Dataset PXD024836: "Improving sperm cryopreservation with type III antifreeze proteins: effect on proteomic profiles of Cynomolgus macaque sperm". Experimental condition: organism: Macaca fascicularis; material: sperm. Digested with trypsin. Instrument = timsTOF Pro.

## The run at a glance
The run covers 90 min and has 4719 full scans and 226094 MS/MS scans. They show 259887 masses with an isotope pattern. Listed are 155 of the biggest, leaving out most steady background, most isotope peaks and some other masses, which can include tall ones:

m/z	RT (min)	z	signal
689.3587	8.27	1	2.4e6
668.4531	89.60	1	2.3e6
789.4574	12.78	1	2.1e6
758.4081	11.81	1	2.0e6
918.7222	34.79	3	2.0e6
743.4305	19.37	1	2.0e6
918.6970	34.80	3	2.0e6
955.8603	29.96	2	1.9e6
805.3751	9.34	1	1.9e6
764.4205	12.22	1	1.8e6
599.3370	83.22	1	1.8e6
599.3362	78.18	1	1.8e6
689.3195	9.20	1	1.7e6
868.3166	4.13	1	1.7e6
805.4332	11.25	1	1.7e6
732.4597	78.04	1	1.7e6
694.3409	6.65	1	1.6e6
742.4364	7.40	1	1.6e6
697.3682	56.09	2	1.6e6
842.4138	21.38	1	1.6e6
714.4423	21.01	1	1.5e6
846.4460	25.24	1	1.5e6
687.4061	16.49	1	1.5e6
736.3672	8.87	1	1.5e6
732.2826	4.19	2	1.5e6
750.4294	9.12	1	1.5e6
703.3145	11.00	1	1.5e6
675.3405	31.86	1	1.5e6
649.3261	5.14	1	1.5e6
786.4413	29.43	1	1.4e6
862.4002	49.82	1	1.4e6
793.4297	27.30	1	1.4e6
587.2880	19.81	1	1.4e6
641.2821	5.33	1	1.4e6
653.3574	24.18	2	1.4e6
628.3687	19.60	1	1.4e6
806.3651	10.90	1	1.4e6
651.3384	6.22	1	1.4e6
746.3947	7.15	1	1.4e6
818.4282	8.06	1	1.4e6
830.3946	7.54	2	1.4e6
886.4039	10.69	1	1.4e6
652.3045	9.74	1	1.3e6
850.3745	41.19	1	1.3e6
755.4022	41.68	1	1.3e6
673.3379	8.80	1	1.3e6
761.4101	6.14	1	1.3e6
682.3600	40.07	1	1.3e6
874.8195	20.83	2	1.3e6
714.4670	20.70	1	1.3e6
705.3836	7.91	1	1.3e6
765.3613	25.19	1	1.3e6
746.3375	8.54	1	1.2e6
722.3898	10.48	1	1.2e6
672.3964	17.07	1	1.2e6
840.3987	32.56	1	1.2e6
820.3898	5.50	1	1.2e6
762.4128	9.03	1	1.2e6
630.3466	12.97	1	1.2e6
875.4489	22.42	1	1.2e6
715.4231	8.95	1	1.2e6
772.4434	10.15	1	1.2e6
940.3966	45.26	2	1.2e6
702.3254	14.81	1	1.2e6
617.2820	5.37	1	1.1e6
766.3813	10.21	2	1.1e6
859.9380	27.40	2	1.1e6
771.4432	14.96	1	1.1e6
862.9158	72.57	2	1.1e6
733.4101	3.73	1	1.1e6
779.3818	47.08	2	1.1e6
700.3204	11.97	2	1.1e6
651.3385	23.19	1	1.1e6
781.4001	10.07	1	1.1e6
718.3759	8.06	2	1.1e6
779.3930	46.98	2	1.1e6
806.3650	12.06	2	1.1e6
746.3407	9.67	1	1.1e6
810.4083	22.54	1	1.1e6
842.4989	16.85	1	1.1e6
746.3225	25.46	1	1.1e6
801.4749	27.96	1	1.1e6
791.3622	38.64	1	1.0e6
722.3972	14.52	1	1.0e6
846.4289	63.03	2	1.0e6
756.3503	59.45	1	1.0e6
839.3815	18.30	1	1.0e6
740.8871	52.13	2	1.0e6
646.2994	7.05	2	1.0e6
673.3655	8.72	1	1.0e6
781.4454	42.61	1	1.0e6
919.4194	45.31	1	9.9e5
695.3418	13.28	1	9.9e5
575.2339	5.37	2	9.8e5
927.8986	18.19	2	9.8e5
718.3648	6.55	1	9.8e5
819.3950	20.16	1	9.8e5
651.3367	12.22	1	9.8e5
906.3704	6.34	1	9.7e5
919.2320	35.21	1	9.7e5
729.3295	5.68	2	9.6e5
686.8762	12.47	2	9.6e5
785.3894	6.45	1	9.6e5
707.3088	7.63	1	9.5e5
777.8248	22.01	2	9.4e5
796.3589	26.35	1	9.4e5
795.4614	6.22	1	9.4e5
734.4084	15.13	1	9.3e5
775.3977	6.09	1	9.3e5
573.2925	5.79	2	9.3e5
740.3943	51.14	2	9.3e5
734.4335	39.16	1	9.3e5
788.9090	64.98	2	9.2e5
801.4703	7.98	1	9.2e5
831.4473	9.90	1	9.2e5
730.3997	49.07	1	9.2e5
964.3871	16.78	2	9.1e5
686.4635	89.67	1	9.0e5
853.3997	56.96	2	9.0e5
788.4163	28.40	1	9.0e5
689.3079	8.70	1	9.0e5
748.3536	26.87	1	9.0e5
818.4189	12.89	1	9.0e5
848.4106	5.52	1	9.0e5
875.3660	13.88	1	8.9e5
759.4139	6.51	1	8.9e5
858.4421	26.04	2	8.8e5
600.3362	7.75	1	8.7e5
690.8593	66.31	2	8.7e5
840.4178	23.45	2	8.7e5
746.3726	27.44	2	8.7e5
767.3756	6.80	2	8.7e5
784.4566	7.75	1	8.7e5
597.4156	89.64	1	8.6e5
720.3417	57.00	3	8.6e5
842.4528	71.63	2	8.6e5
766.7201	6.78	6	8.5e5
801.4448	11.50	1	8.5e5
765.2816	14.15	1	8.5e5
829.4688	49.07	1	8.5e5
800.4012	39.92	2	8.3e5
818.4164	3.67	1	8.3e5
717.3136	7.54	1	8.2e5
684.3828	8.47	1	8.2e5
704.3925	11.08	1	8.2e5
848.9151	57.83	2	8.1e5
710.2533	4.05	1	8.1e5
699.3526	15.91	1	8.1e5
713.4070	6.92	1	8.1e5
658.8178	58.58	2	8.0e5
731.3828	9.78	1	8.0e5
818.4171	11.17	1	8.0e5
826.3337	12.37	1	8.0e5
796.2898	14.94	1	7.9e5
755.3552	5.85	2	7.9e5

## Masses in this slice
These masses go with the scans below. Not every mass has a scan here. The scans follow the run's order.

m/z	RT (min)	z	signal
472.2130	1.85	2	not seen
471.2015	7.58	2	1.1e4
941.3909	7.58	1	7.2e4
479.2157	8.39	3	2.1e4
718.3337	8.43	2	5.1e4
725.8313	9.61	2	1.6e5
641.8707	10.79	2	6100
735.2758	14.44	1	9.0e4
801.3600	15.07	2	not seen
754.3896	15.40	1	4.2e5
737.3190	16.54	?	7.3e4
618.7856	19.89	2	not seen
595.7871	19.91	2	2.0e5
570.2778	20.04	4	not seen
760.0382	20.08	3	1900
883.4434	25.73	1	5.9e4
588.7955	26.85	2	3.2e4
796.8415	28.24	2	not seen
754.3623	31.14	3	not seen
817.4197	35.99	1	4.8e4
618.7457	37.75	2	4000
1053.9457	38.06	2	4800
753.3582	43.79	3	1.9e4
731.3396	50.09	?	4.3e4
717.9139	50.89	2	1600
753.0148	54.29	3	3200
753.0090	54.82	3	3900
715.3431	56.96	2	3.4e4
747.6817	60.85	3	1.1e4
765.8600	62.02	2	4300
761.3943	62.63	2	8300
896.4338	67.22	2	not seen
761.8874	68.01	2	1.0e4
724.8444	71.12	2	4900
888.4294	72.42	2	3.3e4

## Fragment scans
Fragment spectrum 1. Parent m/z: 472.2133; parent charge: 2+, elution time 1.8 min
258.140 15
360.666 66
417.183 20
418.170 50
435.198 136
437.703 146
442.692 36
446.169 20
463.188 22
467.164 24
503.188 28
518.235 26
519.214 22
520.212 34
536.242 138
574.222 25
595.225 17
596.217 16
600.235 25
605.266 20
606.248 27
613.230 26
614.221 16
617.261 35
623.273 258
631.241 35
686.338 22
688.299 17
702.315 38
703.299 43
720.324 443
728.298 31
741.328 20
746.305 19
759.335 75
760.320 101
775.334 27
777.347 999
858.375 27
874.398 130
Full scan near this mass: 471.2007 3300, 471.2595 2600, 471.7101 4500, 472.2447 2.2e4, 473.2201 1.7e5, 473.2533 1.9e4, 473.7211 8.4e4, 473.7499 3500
Fragment matches: 605.266 y5, 702.315 y6, 759.335 y7, 741.328 y7-H2O
Candidate peptides:
* PSGPM[Oxidation]PADR | 40%
* SPGPSPMDR | 15%
* none of these | 45%
More than one sequence is compatible with the scan.

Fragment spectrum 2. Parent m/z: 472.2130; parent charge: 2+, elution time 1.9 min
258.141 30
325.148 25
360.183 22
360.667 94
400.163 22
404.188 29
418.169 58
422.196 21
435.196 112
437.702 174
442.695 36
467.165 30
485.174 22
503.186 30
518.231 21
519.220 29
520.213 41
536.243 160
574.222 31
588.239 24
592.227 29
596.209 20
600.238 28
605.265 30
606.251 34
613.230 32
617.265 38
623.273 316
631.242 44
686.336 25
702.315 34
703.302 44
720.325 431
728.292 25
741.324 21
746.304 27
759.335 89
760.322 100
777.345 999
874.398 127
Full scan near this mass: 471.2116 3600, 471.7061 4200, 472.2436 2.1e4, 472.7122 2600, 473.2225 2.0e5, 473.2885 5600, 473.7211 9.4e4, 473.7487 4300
Fragment matches: 605.265 y5, 702.315 y6, 759.335 y7, 588.239 y5-NH3, 741.324 y7-H2O
Candidate peptides:
* PSGPM[Oxidation]PADR | 45%
* SPGPSPMDR | 15%
* none of these | 40%
More than one sequence is compatible with the scan.

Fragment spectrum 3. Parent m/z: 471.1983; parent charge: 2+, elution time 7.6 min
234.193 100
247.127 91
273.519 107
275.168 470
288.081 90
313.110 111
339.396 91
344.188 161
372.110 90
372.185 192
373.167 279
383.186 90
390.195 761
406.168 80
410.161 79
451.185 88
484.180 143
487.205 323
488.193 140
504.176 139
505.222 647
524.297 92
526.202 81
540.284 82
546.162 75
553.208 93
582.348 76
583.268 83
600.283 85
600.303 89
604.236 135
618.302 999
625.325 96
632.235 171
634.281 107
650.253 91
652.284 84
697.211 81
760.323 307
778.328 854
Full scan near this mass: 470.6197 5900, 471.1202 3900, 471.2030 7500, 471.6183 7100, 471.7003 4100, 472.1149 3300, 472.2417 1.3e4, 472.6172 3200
Fragment matches: 275.168 y3, 390.195 y4, 505.222 y5, 618.302 y6, 778.328 y7, 372.185 y4-H2O, 373.167 y4-NH3, 487.205 y5-H2O, 488.193 y5-NH3, 600.283 y6-H2O, 760.323 y7-H2O, 288.081 int. DN[Deamidated]G
Candidate peptides:
* YC[Carbamidomethyl]LDN[Deamidated]GAK | 95%

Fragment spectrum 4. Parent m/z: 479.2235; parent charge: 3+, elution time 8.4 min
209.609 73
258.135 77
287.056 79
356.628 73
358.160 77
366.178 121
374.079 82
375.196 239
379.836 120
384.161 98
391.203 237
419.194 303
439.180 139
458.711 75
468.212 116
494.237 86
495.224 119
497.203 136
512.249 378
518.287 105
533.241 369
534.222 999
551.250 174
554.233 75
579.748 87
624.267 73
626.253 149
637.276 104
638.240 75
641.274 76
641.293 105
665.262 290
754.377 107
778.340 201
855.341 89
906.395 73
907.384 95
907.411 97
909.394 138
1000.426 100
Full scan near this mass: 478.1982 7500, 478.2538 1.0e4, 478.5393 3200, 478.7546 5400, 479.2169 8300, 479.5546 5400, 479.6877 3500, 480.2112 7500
Fragment matches: 375.196 y4, 512.249 y5, 641.293 y6, 754.377 y7, 379.836 y10³⁺, 551.250 b5, 495.224 y5-NH3, 624.267 y6-NH3, 419.194 b4-NH3, 209.609 b4-H2O²⁺, 533.241 b5-H2O, 534.222 b5-NH3, 665.262 b6-NH3, 778.340 b7-NH3, 906.395 b8-H2O, 907.384 b8-NH3, 579.748 b11-NH3²⁺
Candidate peptides:
* QGIHDMLEHGGNK | 90%

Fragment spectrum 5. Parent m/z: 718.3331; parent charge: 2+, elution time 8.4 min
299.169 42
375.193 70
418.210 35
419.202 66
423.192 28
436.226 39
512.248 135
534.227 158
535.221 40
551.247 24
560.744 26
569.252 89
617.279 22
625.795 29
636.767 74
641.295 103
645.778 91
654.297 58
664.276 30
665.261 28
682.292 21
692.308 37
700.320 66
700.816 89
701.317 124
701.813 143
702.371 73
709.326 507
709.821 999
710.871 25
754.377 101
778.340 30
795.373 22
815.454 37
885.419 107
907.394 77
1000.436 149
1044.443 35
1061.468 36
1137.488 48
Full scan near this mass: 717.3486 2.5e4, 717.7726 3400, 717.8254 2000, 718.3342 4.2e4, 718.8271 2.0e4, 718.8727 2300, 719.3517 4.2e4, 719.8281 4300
Same neutral mass as scan 4, in a different charge state and at about the same time. Shared peaks include scan 4's b5, y4, y5, y6 and y7.
Fragment matches: 375.193 y4, 512.248 y5, 641.295 y6, 754.377 y7, 885.419 y8, 1000.436 y9, 1137.488 y10, 569.252 y10²⁺, 625.795 y11²⁺, 654.297 y12²⁺, 299.169 b3, 436.226 b4, 551.247 b5, 682.292 b6, 795.373 b7, 1061.468 b9, 560.744 y10-NH3²⁺, 617.279 y11-NH3²⁺, 418.210 b4-H2O, 419.202 b4-NH3, 534.227 b5-NH3, 664.276 b6-H2O, 665.261 b6-NH3, 778.340 b7-NH3, 907.394 b8-NH3, 1044.443 b9-NH3, 636.767 b12-NH3²⁺, 709.326 prec-H2O²⁺, 709.821 prec-NH3²⁺, 423.192 int. GIHD
Candidate peptides:
* QGIHDMLEHGGNK | 99%

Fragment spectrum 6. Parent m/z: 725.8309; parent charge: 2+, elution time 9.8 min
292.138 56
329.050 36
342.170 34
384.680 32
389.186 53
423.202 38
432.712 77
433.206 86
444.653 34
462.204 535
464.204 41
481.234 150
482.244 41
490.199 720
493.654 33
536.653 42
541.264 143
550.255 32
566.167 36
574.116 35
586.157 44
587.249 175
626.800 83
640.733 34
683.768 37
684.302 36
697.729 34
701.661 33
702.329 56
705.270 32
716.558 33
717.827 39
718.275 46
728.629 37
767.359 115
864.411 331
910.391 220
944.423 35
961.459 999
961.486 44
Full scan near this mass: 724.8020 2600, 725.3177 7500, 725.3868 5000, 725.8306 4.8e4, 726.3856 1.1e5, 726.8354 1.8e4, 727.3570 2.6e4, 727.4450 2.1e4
Fragment matches: 541.264 y5, 767.359 y7, 864.411 y8, 432.712 y8²⁺, 961.459 y9, 481.234 y9²⁺, 626.800 y12²⁺, 490.199 b5, 587.249 b6, 684.302 b7, 910.391 b9, 462.204 a5, 292.138 int. PGH, 389.186 int. PGHP
Candidate peptides:
* [Gln->pyro-Glu]-QSPGHPPPEPGPDR | 90%

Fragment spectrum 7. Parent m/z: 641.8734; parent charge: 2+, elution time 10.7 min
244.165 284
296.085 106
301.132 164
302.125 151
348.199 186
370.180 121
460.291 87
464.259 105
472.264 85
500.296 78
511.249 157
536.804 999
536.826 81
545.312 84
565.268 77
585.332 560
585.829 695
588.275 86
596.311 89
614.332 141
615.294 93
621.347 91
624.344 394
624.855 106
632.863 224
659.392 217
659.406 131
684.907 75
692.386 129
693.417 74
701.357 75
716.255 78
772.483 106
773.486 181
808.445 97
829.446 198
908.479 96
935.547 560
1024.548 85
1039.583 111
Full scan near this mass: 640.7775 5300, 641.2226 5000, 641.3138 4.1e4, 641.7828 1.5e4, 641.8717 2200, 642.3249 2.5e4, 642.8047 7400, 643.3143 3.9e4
Fragment matches: 244.165 y2, 659.406 y6, 772.483 y7, 935.547 y8, 536.804 y9²⁺, 585.332 y10²⁺, 348.199 b3, 624.344 b5, 1039.583 b9, 632.863 prec-H2O²⁺, 585.829 y10²⁺ M+1
Candidate peptides:
* LPHYLLSSKPK | 99%

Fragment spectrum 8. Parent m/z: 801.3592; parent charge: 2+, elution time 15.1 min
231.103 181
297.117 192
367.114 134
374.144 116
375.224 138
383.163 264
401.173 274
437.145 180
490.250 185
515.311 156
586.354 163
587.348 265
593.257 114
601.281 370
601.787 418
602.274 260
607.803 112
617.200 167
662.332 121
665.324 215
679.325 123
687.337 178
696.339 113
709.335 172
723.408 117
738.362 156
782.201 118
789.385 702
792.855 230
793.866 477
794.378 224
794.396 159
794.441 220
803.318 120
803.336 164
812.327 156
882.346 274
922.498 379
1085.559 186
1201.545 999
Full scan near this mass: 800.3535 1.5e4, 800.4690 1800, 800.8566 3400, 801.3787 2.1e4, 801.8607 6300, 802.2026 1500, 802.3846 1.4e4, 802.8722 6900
Fragment matches: 375.224 y3, 490.250 y4, 789.385 y7, 1201.545 y11, 601.281 y11²⁺, 401.173 b4, 383.163 b4-H2O, 792.855 prec-NH3²⁺, 601.787 y11²⁺ M+1
Candidate peptides:
* NASQPSNNPAMDSLR | 60%
* none of these | 40%

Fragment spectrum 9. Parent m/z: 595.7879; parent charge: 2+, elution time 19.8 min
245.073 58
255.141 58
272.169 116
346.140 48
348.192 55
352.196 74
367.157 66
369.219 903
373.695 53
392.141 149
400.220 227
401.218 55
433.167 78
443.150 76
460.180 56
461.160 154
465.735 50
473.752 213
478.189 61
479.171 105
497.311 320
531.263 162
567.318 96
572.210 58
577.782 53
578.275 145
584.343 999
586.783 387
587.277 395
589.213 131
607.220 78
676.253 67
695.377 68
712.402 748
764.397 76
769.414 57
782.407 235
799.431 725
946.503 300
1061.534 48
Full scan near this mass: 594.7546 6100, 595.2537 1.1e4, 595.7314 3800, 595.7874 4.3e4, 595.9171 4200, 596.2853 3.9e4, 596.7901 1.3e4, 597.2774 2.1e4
Fragment matches: 272.169 y2, 369.219 y3, 497.311 y4, 584.343 y5, 712.402 y6, 799.431 y7, 400.220 y7²⁺, 946.503 y8, 473.752 y8²⁺, 1061.534 y9, 531.263 y9²⁺, 245.073 b2, 392.141 b3, 479.171 b4, 607.220 b5, 255.141 y2-NH3, 352.196 y3-NH3, 567.318 y5-NH3, 695.377 y6-NH3, 348.192 y6-NH3²⁺, 782.407 y7-NH3, 461.160 b4-H2O, 589.213 b5-H2O, 676.253 b6-H2O, 586.783 prec-H2O²⁺, 587.277 prec-NH3²⁺, 478.189 int. DFSQ
Candidate peptides:
* EDFSQSKPPR | 99%

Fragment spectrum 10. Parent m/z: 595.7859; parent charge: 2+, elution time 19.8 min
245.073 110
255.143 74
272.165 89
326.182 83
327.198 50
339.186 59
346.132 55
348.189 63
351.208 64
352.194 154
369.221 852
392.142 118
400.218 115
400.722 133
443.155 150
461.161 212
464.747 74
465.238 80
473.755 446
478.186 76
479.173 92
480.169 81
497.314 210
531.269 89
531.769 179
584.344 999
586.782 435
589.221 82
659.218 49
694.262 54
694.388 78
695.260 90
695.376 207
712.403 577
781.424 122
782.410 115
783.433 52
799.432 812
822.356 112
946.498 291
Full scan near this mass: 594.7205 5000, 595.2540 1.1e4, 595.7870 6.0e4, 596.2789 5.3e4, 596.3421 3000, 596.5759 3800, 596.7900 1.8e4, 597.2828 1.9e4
The same precursor as scan 9 and at about the same time. Recurring here: that scan's y4, y5, y6, y7, y7²⁺, y8, y8²⁺ and y9²⁺.
Fragment matches: 272.165 y2, 369.221 y3, 497.314 y4, 584.344 y5, 712.403 y6, 799.432 y7, 400.218 y7²⁺, 946.498 y8, 473.755 y8²⁺, 531.269 y9²⁺, 245.073 b2, 392.142 b3, 479.173 b4, 694.262 b6, 822.356 b7, 255.143 y2-NH3, 351.208 y3-H2O, 352.194 y3-NH3, 694.388 y6-H2O, 695.376 y6-NH3, 348.189 y6-NH3²⁺, 781.424 y7-H2O, 782.410 y7-NH3, 464.747 y8-H2O²⁺, 465.238 y8-NH3²⁺, 461.161 b4-H2O, 589.221 b5-H2O, 586.782 prec-H2O²⁺, 478.186 int. DFSQ
Candidate peptides:
* EDFSQSKPPR | 99%

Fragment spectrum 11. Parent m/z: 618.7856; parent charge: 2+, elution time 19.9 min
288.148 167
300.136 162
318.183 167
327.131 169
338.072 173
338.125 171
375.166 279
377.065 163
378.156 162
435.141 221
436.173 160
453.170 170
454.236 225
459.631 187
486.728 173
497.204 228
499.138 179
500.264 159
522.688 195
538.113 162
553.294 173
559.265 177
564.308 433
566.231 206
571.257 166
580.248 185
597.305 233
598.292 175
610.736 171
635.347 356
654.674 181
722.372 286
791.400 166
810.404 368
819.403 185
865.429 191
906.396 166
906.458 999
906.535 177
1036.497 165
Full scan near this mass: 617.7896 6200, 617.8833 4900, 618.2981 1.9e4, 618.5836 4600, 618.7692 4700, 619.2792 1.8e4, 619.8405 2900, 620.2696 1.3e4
Fragment matches: 564.308 y4, 635.347 y5, 318.183 y5²⁺, 722.372 y6, 906.458 y8, 791.400 y7-H2O, 497.204 b5-H2O
Candidate peptides:
* SNEPSSAEIFR | 90%

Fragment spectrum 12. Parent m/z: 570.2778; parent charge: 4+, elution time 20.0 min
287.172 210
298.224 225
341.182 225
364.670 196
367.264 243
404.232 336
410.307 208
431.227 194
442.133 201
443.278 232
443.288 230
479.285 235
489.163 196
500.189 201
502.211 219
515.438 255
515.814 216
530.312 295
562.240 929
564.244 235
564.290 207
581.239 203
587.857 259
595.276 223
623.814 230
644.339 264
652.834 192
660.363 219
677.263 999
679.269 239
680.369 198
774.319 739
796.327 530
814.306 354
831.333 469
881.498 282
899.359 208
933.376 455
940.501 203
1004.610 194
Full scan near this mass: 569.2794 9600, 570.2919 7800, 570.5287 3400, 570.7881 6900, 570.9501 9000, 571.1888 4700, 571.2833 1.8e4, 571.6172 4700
Fragment matches: 562.240 y4, 677.263 y5, 774.319 y6, 831.333 y7, 564.290 y15³⁺, 489.163 b5, 796.327 b8, 814.306 y7-NH3
Candidate peptides:
* C[Carbamidomethyl]SSPGVHAIKPIVTGPDEEER | 90%

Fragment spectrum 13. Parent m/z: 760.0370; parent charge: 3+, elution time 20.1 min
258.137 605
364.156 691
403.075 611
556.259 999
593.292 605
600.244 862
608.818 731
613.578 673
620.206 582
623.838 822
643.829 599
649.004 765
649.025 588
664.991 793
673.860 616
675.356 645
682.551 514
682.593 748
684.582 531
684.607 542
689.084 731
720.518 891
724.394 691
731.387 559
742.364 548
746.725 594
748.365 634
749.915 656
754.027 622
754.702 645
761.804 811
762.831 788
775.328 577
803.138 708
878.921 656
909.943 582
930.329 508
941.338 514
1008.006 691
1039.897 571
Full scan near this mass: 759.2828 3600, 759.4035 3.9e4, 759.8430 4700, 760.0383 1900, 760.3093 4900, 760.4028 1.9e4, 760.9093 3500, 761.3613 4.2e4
Fragment matches: 673.860 b13²⁺, 724.394 b14²⁺, 754.027 prec-H2O³⁺
Candidate peptides:
* C[Carbamidomethyl]SSPGVHAIKPIVTGPDEEER | 60%
* none of these | 40%

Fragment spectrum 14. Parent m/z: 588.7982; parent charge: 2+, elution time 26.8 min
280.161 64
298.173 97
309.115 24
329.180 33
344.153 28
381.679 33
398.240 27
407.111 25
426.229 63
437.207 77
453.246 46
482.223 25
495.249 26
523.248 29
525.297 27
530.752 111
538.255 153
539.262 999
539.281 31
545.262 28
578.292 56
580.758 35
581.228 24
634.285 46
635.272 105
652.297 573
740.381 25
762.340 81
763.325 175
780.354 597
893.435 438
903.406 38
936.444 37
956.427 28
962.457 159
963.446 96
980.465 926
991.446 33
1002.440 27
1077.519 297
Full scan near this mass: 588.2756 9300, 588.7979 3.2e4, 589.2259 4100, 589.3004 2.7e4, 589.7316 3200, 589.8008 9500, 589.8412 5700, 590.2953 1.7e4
Fragment matches: 437.207 y3, 538.255 y4, 652.297 y5, 780.354 y6, 893.435 y7, 980.465 y8, 1077.519 y9, 539.262 y9²⁺, 525.297 b5, 740.381 b7, 634.285 y5-H2O, 635.272 y5-NH3, 762.340 y6-H2O, 763.325 y6-NH3, 381.679 y6-H2O²⁺, 962.457 y8-H2O, 963.446 y8-NH3, 482.223 y8-NH3²⁺, 530.752 y9-NH3²⁺, 280.161 int. PSL-H2O, 298.173 int. PSL, 329.180 int. SLQ, 344.153 int. QNT, 426.229 int. PSLQ
Candidate peptides:
* VPSLQNTFDR | 99%

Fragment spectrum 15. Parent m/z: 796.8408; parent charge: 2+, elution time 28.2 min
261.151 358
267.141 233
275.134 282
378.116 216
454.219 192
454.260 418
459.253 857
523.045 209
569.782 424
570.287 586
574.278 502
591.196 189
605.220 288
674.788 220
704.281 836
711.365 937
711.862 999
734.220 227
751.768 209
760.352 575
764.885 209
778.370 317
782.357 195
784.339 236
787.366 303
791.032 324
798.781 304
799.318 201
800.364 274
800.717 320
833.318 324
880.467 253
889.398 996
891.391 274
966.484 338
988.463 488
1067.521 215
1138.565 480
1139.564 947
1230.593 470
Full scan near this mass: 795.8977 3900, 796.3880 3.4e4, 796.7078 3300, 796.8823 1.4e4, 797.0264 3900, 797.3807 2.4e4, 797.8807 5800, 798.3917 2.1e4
Fragment matches: 261.151 y3, 459.253 y5, 574.278 y6, 760.352 y7, 889.398 y8, 988.463 y9, 605.220 b5, 704.281 b6, 833.318 b7
Candidate peptides:
* VEDTC[Carbamidomethyl]VEWDPTGGK | 90%

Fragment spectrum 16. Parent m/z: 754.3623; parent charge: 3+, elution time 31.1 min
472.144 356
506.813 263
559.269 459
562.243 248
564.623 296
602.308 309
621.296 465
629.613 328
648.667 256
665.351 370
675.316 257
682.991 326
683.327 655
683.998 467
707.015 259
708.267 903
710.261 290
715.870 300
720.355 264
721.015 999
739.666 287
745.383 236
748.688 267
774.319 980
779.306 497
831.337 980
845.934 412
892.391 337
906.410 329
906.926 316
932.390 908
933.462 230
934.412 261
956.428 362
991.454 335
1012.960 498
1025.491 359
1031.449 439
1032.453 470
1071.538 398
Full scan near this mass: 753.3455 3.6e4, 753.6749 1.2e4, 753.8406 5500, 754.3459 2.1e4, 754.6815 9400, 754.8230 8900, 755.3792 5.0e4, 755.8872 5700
Relative to scan 12, this peptide measures about 17.02 Da lighter. The peaks in common include that scan's y4, y6 and y7. Moved by the same mass: scan 12's b5 to 472.144, b8 to 779.306.
Fragment matches: 562.243 y4, 774.319 y6, 831.337 y7, 932.390 y8, 1031.449 y9, 621.296 y11²⁺, 845.934 y15²⁺, 648.667 y18³⁺, 472.144 b5, 708.267 b7, 779.306 b8, 892.391 b9, 559.269 b11²⁺, 665.351 b13²⁺, 715.870 b14²⁺, 906.410 b18-NH3²⁺, 748.688 prec-NH3³⁺, 1032.453 y9 M+1
Candidate peptides:
* C[Pyro-carbamidomethyl]SSPGVHAIKPIVTGPDEEER | 70%
* none of these | 30%

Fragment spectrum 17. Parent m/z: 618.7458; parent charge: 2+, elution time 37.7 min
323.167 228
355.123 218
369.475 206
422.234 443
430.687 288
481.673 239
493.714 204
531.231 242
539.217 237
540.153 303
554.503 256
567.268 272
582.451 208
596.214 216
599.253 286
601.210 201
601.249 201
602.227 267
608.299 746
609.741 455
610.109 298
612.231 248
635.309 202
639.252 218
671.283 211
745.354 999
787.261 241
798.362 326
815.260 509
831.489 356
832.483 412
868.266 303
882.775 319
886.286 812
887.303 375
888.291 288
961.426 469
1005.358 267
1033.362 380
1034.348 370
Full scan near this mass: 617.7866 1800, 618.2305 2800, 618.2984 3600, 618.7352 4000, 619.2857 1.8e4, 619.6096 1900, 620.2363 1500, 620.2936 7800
Fragment matches: 422.234 y4, 608.299 y6, 745.354 y7, 430.687 y8²⁺, 961.426 y9, 815.260 b7, 886.286 b8, 1033.362 b9, 868.266 b8-H2O, 787.261 a7, 1005.358 a9, 609.741 prec-H2O²⁺
Candidate peptides:
* DC[Carbamidomethyl]TDHGEAFGK | 99%

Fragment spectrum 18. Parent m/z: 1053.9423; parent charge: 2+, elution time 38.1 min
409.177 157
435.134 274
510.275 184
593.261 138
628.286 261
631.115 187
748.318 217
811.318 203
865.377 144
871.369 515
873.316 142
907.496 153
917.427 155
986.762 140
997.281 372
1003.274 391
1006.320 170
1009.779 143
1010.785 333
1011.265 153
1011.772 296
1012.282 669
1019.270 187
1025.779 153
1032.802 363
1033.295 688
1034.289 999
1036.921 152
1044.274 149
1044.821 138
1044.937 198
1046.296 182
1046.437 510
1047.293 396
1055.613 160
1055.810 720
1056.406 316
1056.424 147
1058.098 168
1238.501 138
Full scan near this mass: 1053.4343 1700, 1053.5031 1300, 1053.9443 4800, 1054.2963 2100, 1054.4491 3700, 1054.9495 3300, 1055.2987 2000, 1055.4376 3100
Fragment matches: 748.318 y5, 871.369 b8, 593.261 y4-H2O, 1044.937 prec-H2O²⁺
Candidate peptides:
* ENPQSLSDPNNYHEFC[Carbamidomethyl]R | 60%
* none of these | 40%

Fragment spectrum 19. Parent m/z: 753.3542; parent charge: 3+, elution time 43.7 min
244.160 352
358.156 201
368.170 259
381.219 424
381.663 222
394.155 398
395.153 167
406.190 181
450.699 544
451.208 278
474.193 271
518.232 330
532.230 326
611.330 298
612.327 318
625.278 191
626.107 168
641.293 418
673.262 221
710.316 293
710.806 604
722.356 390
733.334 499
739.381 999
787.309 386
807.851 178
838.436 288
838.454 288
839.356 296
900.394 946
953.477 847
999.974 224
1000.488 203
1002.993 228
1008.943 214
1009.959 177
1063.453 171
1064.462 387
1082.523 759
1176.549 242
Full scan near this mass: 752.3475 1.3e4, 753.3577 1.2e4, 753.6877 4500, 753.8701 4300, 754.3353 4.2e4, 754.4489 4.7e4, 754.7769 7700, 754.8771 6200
Fragment matches: 244.160 y2, 381.219 y3, 611.330 y5, 739.381 y6, 838.454 y7, 953.477 y8, 1082.523 y9, 999.974 y16²⁺, 673.262 b5, 787.309 b6, 394.155 b6²⁺, 900.394 b7, 450.699 b7²⁺, 1063.453 b8, 532.230 b8²⁺, 1176.549 b9, 710.806 b11²⁺, 722.356 y6-NH3, 358.156 int. LED, 368.170 int. MVH, 406.190 int. YLE, 474.193 int. DVQM
Candidate peptides:
* C[Carbamidomethyl]VFEHNIYLEDVQMVHPK | 99%

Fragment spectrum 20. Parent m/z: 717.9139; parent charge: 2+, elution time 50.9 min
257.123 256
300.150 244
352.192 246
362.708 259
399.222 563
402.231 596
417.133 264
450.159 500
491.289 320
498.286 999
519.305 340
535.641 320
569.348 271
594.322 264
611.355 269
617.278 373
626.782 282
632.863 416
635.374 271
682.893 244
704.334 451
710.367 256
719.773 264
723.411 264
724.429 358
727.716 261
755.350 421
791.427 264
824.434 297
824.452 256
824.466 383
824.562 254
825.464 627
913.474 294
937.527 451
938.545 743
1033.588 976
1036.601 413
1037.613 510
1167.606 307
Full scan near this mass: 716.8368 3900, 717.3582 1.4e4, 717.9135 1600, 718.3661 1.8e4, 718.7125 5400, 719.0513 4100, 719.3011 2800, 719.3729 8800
Fragment matches: 402.231 y4, 723.411 y7, 824.466 y8, 937.527 y9, 1036.601 y10, 632.863 y12²⁺, 300.150 b3, 399.222 b4, 498.286 b5, 1033.588 b10, 352.192 int. ITH, 1037.613 y10 M+1
Candidate peptides:
* AVEVVITHLAPGTK | 99%

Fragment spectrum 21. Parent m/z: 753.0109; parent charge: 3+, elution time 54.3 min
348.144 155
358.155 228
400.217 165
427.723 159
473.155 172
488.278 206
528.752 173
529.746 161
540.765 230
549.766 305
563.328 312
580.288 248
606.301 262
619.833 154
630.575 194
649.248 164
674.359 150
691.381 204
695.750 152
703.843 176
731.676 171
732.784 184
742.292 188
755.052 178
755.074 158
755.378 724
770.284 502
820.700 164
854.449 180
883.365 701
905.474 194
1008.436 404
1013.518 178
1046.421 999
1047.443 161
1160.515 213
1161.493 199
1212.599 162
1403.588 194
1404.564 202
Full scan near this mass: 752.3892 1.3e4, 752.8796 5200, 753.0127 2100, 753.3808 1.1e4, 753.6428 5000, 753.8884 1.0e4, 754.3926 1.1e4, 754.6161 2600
Fragment matches: 755.378 y6, 854.449 y7, 427.723 y7²⁺, 549.766 y9²⁺, 606.301 y10²⁺, 770.284 b6, 883.365 b7, 1046.421 b8, 1403.588 b11, 563.328 y5-CH4SO, 691.381 y6-CH4SO, 905.474 y8-CH4SO, 540.765 y9-H2O²⁺, 1047.443 b17-NH3²⁺, 742.292 a6, 731.676 prec-CH4SO³⁺, 358.155 int. LED
Candidate peptides:
* C[Pyro-carbamidomethyl]VFEHNIYLEDVQM[Oxidation]VHPK | 35%
* none of these | 65%

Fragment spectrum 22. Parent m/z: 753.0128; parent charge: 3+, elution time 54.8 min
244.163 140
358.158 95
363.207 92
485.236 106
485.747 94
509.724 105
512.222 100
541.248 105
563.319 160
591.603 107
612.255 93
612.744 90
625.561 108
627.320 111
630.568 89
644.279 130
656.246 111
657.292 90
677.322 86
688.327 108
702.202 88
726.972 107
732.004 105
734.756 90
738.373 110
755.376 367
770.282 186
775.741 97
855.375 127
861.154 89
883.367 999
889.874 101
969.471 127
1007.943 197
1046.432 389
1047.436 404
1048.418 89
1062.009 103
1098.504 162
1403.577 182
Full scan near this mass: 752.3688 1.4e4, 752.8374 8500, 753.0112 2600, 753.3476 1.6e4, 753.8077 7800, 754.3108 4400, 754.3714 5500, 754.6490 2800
Fragment matches: 244.163 y2, 627.320 y5, 755.376 y6, 969.471 y8, 485.236 y8²⁺, 1098.504 y9, 656.246 b5, 770.282 b6, 883.367 b7, 1046.432 b8, 1403.577 b11, 363.207 y3-H2O, 563.319 y5-CH4SO, 541.248 y9-NH3²⁺, 1047.436 b17-NH3²⁺, 855.375 a7, 358.158 int. LED, 512.222 int. QM[Oxidation]VH
Candidate peptides:
* C[Pyro-carbamidomethyl]VFEHNIYLEDVQM[Oxidation]VHPK | 70%
* none of these | 30%

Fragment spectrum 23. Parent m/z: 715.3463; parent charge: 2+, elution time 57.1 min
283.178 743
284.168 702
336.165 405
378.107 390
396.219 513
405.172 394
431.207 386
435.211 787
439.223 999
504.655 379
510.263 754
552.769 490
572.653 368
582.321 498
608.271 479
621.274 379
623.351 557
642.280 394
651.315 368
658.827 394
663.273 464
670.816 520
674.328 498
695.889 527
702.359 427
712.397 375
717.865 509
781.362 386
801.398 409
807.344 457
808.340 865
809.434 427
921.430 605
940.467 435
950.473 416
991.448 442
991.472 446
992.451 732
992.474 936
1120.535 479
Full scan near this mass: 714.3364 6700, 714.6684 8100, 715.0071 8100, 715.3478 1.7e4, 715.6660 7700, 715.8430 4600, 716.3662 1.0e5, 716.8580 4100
Fragment matches: 621.274 y5, 807.344 y6, 991.472 y8, 439.223 b4, 510.263 b5, 623.351 b6, 809.434 b7, 940.467 b8, 283.178 a3, 431.207 int. IWM
Candidate peptides:
* NT[Dehydrated]LQAIWMMDPK | 25%
* none of these | 75%

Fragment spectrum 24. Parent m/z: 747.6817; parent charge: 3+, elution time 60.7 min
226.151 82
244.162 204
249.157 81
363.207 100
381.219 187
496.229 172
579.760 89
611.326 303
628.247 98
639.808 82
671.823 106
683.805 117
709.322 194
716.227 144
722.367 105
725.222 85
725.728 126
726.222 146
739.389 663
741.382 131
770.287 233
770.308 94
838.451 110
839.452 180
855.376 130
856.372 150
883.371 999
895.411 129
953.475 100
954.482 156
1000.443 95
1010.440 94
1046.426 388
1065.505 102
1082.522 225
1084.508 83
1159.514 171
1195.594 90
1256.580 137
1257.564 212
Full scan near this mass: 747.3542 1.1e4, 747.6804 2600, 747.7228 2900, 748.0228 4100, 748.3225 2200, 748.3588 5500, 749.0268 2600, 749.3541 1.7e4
Against scan 19, this peptide measures about 17.02 Da lighter. The peaks in common include scan 19's y2, y3, y5, y6, y7, y8 and y9. Moved by the same mass: that scan's b6 to 770.287, b7 to 883.371, b8 to 1046.426, b9 to 1159.514.
Fragment matches: 244.162 y2, 381.219 y3, 611.326 y5, 739.389 y6, 838.451 y7, 953.475 y8, 1082.522 y9, 1195.594 y10, 770.287 b6, 883.371 b7, 1046.426 b8, 1159.514 b9, 226.151 y2-H2O, 722.367 y6-NH3, 1065.505 y9-NH3, 855.376 a7, 496.229 int. QMVH
Candidate peptides:
* C[Pyro-carbamidomethyl]VFEHNIYLEDVQMVHPK | 70%
* none of these | 30%

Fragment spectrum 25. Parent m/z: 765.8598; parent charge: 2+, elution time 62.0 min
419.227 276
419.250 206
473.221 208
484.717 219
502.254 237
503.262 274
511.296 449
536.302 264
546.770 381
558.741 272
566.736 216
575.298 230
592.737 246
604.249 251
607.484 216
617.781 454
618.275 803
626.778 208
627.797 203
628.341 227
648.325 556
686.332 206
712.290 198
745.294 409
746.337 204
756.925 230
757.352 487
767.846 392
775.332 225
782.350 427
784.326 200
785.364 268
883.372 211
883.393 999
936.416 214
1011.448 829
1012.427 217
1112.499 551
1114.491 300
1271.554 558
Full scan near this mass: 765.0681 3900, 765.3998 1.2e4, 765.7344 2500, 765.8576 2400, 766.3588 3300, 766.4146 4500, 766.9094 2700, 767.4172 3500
Fragment matches: 782.350 y7, 883.393 y8, 1011.448 y9, 1112.499 y10, 419.227 b4, 648.325 b6, 626.778 y12-H2O²⁺, 757.352 prec-NH3²⁺
Candidate peptides:
* FLGTTQTASYC[Carbamidomethyl]GPK | 80%
* none of these | 20%

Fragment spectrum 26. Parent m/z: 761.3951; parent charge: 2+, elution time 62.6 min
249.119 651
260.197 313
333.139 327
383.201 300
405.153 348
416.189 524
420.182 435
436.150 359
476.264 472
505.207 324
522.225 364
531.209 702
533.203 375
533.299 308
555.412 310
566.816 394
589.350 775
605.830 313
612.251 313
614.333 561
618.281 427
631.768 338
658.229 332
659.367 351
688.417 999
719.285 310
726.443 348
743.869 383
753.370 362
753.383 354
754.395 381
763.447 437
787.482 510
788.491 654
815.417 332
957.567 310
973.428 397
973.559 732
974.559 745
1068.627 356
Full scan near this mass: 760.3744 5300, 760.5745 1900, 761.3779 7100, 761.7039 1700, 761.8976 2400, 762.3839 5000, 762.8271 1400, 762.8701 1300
Fragment matches: 260.197 y2, 476.264 y4, 589.350 y5, 688.417 y6, 787.482 y7, 973.559 y8, 614.333 y11-H2O²⁺, 531.209 b5-H2O, 249.119 a2, 974.559 y8 M+1
Candidate peptides:
* FENGTWVVLTDLK | 99%

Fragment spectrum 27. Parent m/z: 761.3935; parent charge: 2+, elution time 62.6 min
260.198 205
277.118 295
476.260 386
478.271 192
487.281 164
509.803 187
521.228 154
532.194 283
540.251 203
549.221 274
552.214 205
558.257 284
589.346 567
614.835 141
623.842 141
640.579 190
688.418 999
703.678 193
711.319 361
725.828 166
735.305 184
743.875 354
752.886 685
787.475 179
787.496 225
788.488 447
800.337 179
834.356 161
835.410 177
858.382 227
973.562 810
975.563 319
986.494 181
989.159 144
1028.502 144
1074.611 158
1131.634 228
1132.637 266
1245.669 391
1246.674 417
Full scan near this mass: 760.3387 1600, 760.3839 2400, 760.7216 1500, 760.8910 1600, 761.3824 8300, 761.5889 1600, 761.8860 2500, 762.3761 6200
Same precursor as scan 26 and at about the same time. Recurring here: scan 26's y2, y4, y5, y6, y7 and y8.
Fragment matches: 260.198 y2, 476.260 y4, 589.346 y5, 688.418 y6, 787.496 y7, 973.562 y8, 487.281 y8²⁺, 1074.611 y9, 1131.634 y10, 1245.669 y11, 277.118 b2, 549.221 b5, 735.305 b6, 834.356 b7, 478.271 y8-H2O²⁺, 614.835 y11-NH3²⁺, 532.194 b5-NH3, 1028.502 b9-H2O, 521.228 a5, 752.886 prec-NH3²⁺, 1132.637 y10 M+1, 1246.674 y11 M+1
Candidate peptides:
* FENGTWVVLTDLK | 99%

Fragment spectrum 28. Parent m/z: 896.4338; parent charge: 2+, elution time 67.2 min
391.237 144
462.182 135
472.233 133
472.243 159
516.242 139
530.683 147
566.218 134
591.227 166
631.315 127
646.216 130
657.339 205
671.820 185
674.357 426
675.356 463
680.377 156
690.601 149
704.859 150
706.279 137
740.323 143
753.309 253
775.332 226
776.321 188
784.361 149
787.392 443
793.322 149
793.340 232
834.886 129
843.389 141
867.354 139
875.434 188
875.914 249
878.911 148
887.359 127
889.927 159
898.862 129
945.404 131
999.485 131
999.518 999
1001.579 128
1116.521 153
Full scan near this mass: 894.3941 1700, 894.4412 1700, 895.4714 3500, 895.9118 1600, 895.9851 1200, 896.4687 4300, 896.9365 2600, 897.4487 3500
Fragment matches: no assignments
Candidate peptides: unknown

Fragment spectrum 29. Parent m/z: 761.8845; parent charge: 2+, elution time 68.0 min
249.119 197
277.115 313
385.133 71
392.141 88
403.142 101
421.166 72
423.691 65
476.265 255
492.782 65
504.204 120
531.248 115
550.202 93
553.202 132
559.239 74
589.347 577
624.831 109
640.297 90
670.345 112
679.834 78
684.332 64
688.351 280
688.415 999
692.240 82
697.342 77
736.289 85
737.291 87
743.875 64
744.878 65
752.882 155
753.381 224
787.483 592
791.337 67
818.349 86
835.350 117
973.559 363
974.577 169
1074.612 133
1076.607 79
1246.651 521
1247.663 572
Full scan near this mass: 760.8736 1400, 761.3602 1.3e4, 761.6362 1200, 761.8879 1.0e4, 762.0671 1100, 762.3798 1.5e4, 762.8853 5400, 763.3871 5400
Against scan 26, the neutral mass is about 0.98 Da heavier. Shared peaks include that scan's y4, y5, y6, y7 and y8.
Fragment matches: 476.265 y4, 589.347 y5, 688.415 y6, 787.483 y7, 973.559 y8, 1074.612 y9, 1246.651 y11, 688.351 y12²⁺, 277.115 b2, 392.141 b3, 550.202 b5, 736.289 b6, 835.350 b7, 679.834 y12-NH3²⁺, 249.119 a2, 752.882 prec-H2O²⁺, 403.142 int. EN[Deamidated]GT, 753.381 prec-H2O²⁺ M+1, 1247.663 y11 M+1
Candidate peptides:
* FEN[Deamidated]GTWVVLTDLK | 99%

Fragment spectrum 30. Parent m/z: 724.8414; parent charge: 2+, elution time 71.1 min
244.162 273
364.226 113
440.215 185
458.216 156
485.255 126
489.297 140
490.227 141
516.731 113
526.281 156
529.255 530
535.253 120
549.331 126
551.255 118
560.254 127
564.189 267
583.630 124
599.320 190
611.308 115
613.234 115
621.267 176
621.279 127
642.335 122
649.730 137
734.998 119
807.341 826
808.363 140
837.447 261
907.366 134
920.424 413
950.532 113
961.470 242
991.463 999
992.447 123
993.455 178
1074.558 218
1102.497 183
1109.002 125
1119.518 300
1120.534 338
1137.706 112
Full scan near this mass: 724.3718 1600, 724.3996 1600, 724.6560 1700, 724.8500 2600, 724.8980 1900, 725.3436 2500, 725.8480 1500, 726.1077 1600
Fragment matches: 244.162 y2, 490.227 y4, 621.267 y5, 807.341 y6, 920.424 y7, 991.463 y8, 1119.518 y9, 458.216 b4, 529.255 b5, 642.335 b6, 1102.497 y9-NH3, 551.255 y9-H2O²⁺, 564.189 int. WMMD
Candidate peptides:
* N[Deamidated]TLQAIWMMDPK | 99%

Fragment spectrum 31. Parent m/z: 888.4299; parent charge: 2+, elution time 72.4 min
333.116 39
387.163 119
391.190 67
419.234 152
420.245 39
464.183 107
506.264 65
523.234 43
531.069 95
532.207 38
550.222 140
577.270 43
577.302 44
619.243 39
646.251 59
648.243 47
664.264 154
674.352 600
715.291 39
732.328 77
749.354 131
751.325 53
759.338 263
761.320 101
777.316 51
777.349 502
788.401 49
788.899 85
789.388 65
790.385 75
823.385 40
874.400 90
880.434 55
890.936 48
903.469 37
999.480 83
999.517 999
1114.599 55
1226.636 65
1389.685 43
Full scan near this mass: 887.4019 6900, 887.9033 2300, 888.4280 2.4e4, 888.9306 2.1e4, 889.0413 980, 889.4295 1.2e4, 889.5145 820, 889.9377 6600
Fragment matches: 419.234 y3, 506.264 y4, 577.302 y5, 674.352 y6, 789.388 y7, 999.517 y9, 1226.636 y11, 1389.685 y12, 788.401 y13²⁺, 387.163 b3, 550.222 b4, 664.264 b5, 777.349 b6, 874.400 b7, 532.207 b4-H2O, 646.251 b5-H2O, 759.338 b6-H2O, 749.354 a6, 391.190 int. YNL, 577.270 int. WYNL, 788.899 y13²⁺ M+1
Candidate peptides:
* EAWYNLPLDPASPFR | 99%

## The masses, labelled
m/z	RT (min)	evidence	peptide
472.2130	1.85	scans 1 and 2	PSGPM[Oxidation]PADR (only a guess)
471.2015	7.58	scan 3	YC[Carbamidomethyl]LDN[Deamidated]GAK
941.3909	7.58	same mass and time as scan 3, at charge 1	YC[Carbamidomethyl]LDN[Deamidated]GAK
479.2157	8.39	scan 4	QGIHDMLEHGGNK
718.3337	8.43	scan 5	QGIHDMLEHGGNK
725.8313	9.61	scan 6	[Gln->pyro-Glu]-QSPGHPPPEPGPDR
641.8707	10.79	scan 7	LPHYLLSSKPK
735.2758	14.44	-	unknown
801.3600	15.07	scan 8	NASQPSNNPAMDSLR (uncertain)
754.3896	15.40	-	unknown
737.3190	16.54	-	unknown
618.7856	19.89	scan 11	SNEPSSAEIFR
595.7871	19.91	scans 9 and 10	EDFSQSKPPR
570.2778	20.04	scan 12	C[Carbamidomethyl]SSPGVHAIKPIVTGPDEEER
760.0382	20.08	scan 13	C[Carbamidomethyl]SSPGVHAIKPIVTGPDEEER (uncertain)
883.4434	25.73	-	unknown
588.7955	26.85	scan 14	VPSLQNTFDR
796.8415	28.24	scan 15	VEDTC[Carbamidomethyl]VEWDPTGGK
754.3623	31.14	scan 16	C[Pyro-carbamidomethyl]SSPGVHAIKPIVTGPDEEER (uncertain)
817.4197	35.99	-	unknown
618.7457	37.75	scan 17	DC[Carbamidomethyl]TDHGEAFGK
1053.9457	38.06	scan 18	ENPQSLSDPNNYHEFC[Carbamidomethyl]R (uncertain)
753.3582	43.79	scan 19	C[Carbamidomethyl]VFEHNIYLEDVQMVHPK
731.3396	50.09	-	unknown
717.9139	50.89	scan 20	AVEVVITHLAPGTK
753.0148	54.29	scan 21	C[Pyro-carbamidomethyl]VFEHNIYLEDVQM[Oxidation]VHPK (only a guess)
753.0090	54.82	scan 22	C[Pyro-carbamidomethyl]VFEHNIYLEDVQM[Oxidation]VHPK (uncertain)
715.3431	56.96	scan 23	NT[Dehydrated]LQAIWMMDPK (only a guess)
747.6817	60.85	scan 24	C[Pyro-carbamidomethyl]VFEHNIYLEDVQMVHPK (uncertain)
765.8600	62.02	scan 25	FLGTTQTASYC[Carbamidomethyl]GPK (uncertain)
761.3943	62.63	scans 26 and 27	FENGTWVVLTDLK
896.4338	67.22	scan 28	unknown
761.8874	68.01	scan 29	FEN[Deamidated]GTWVVLTDLK
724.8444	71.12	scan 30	N[Deamidated]TLQAIWMMDPK
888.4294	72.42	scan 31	EAWYNLPLDPASPFR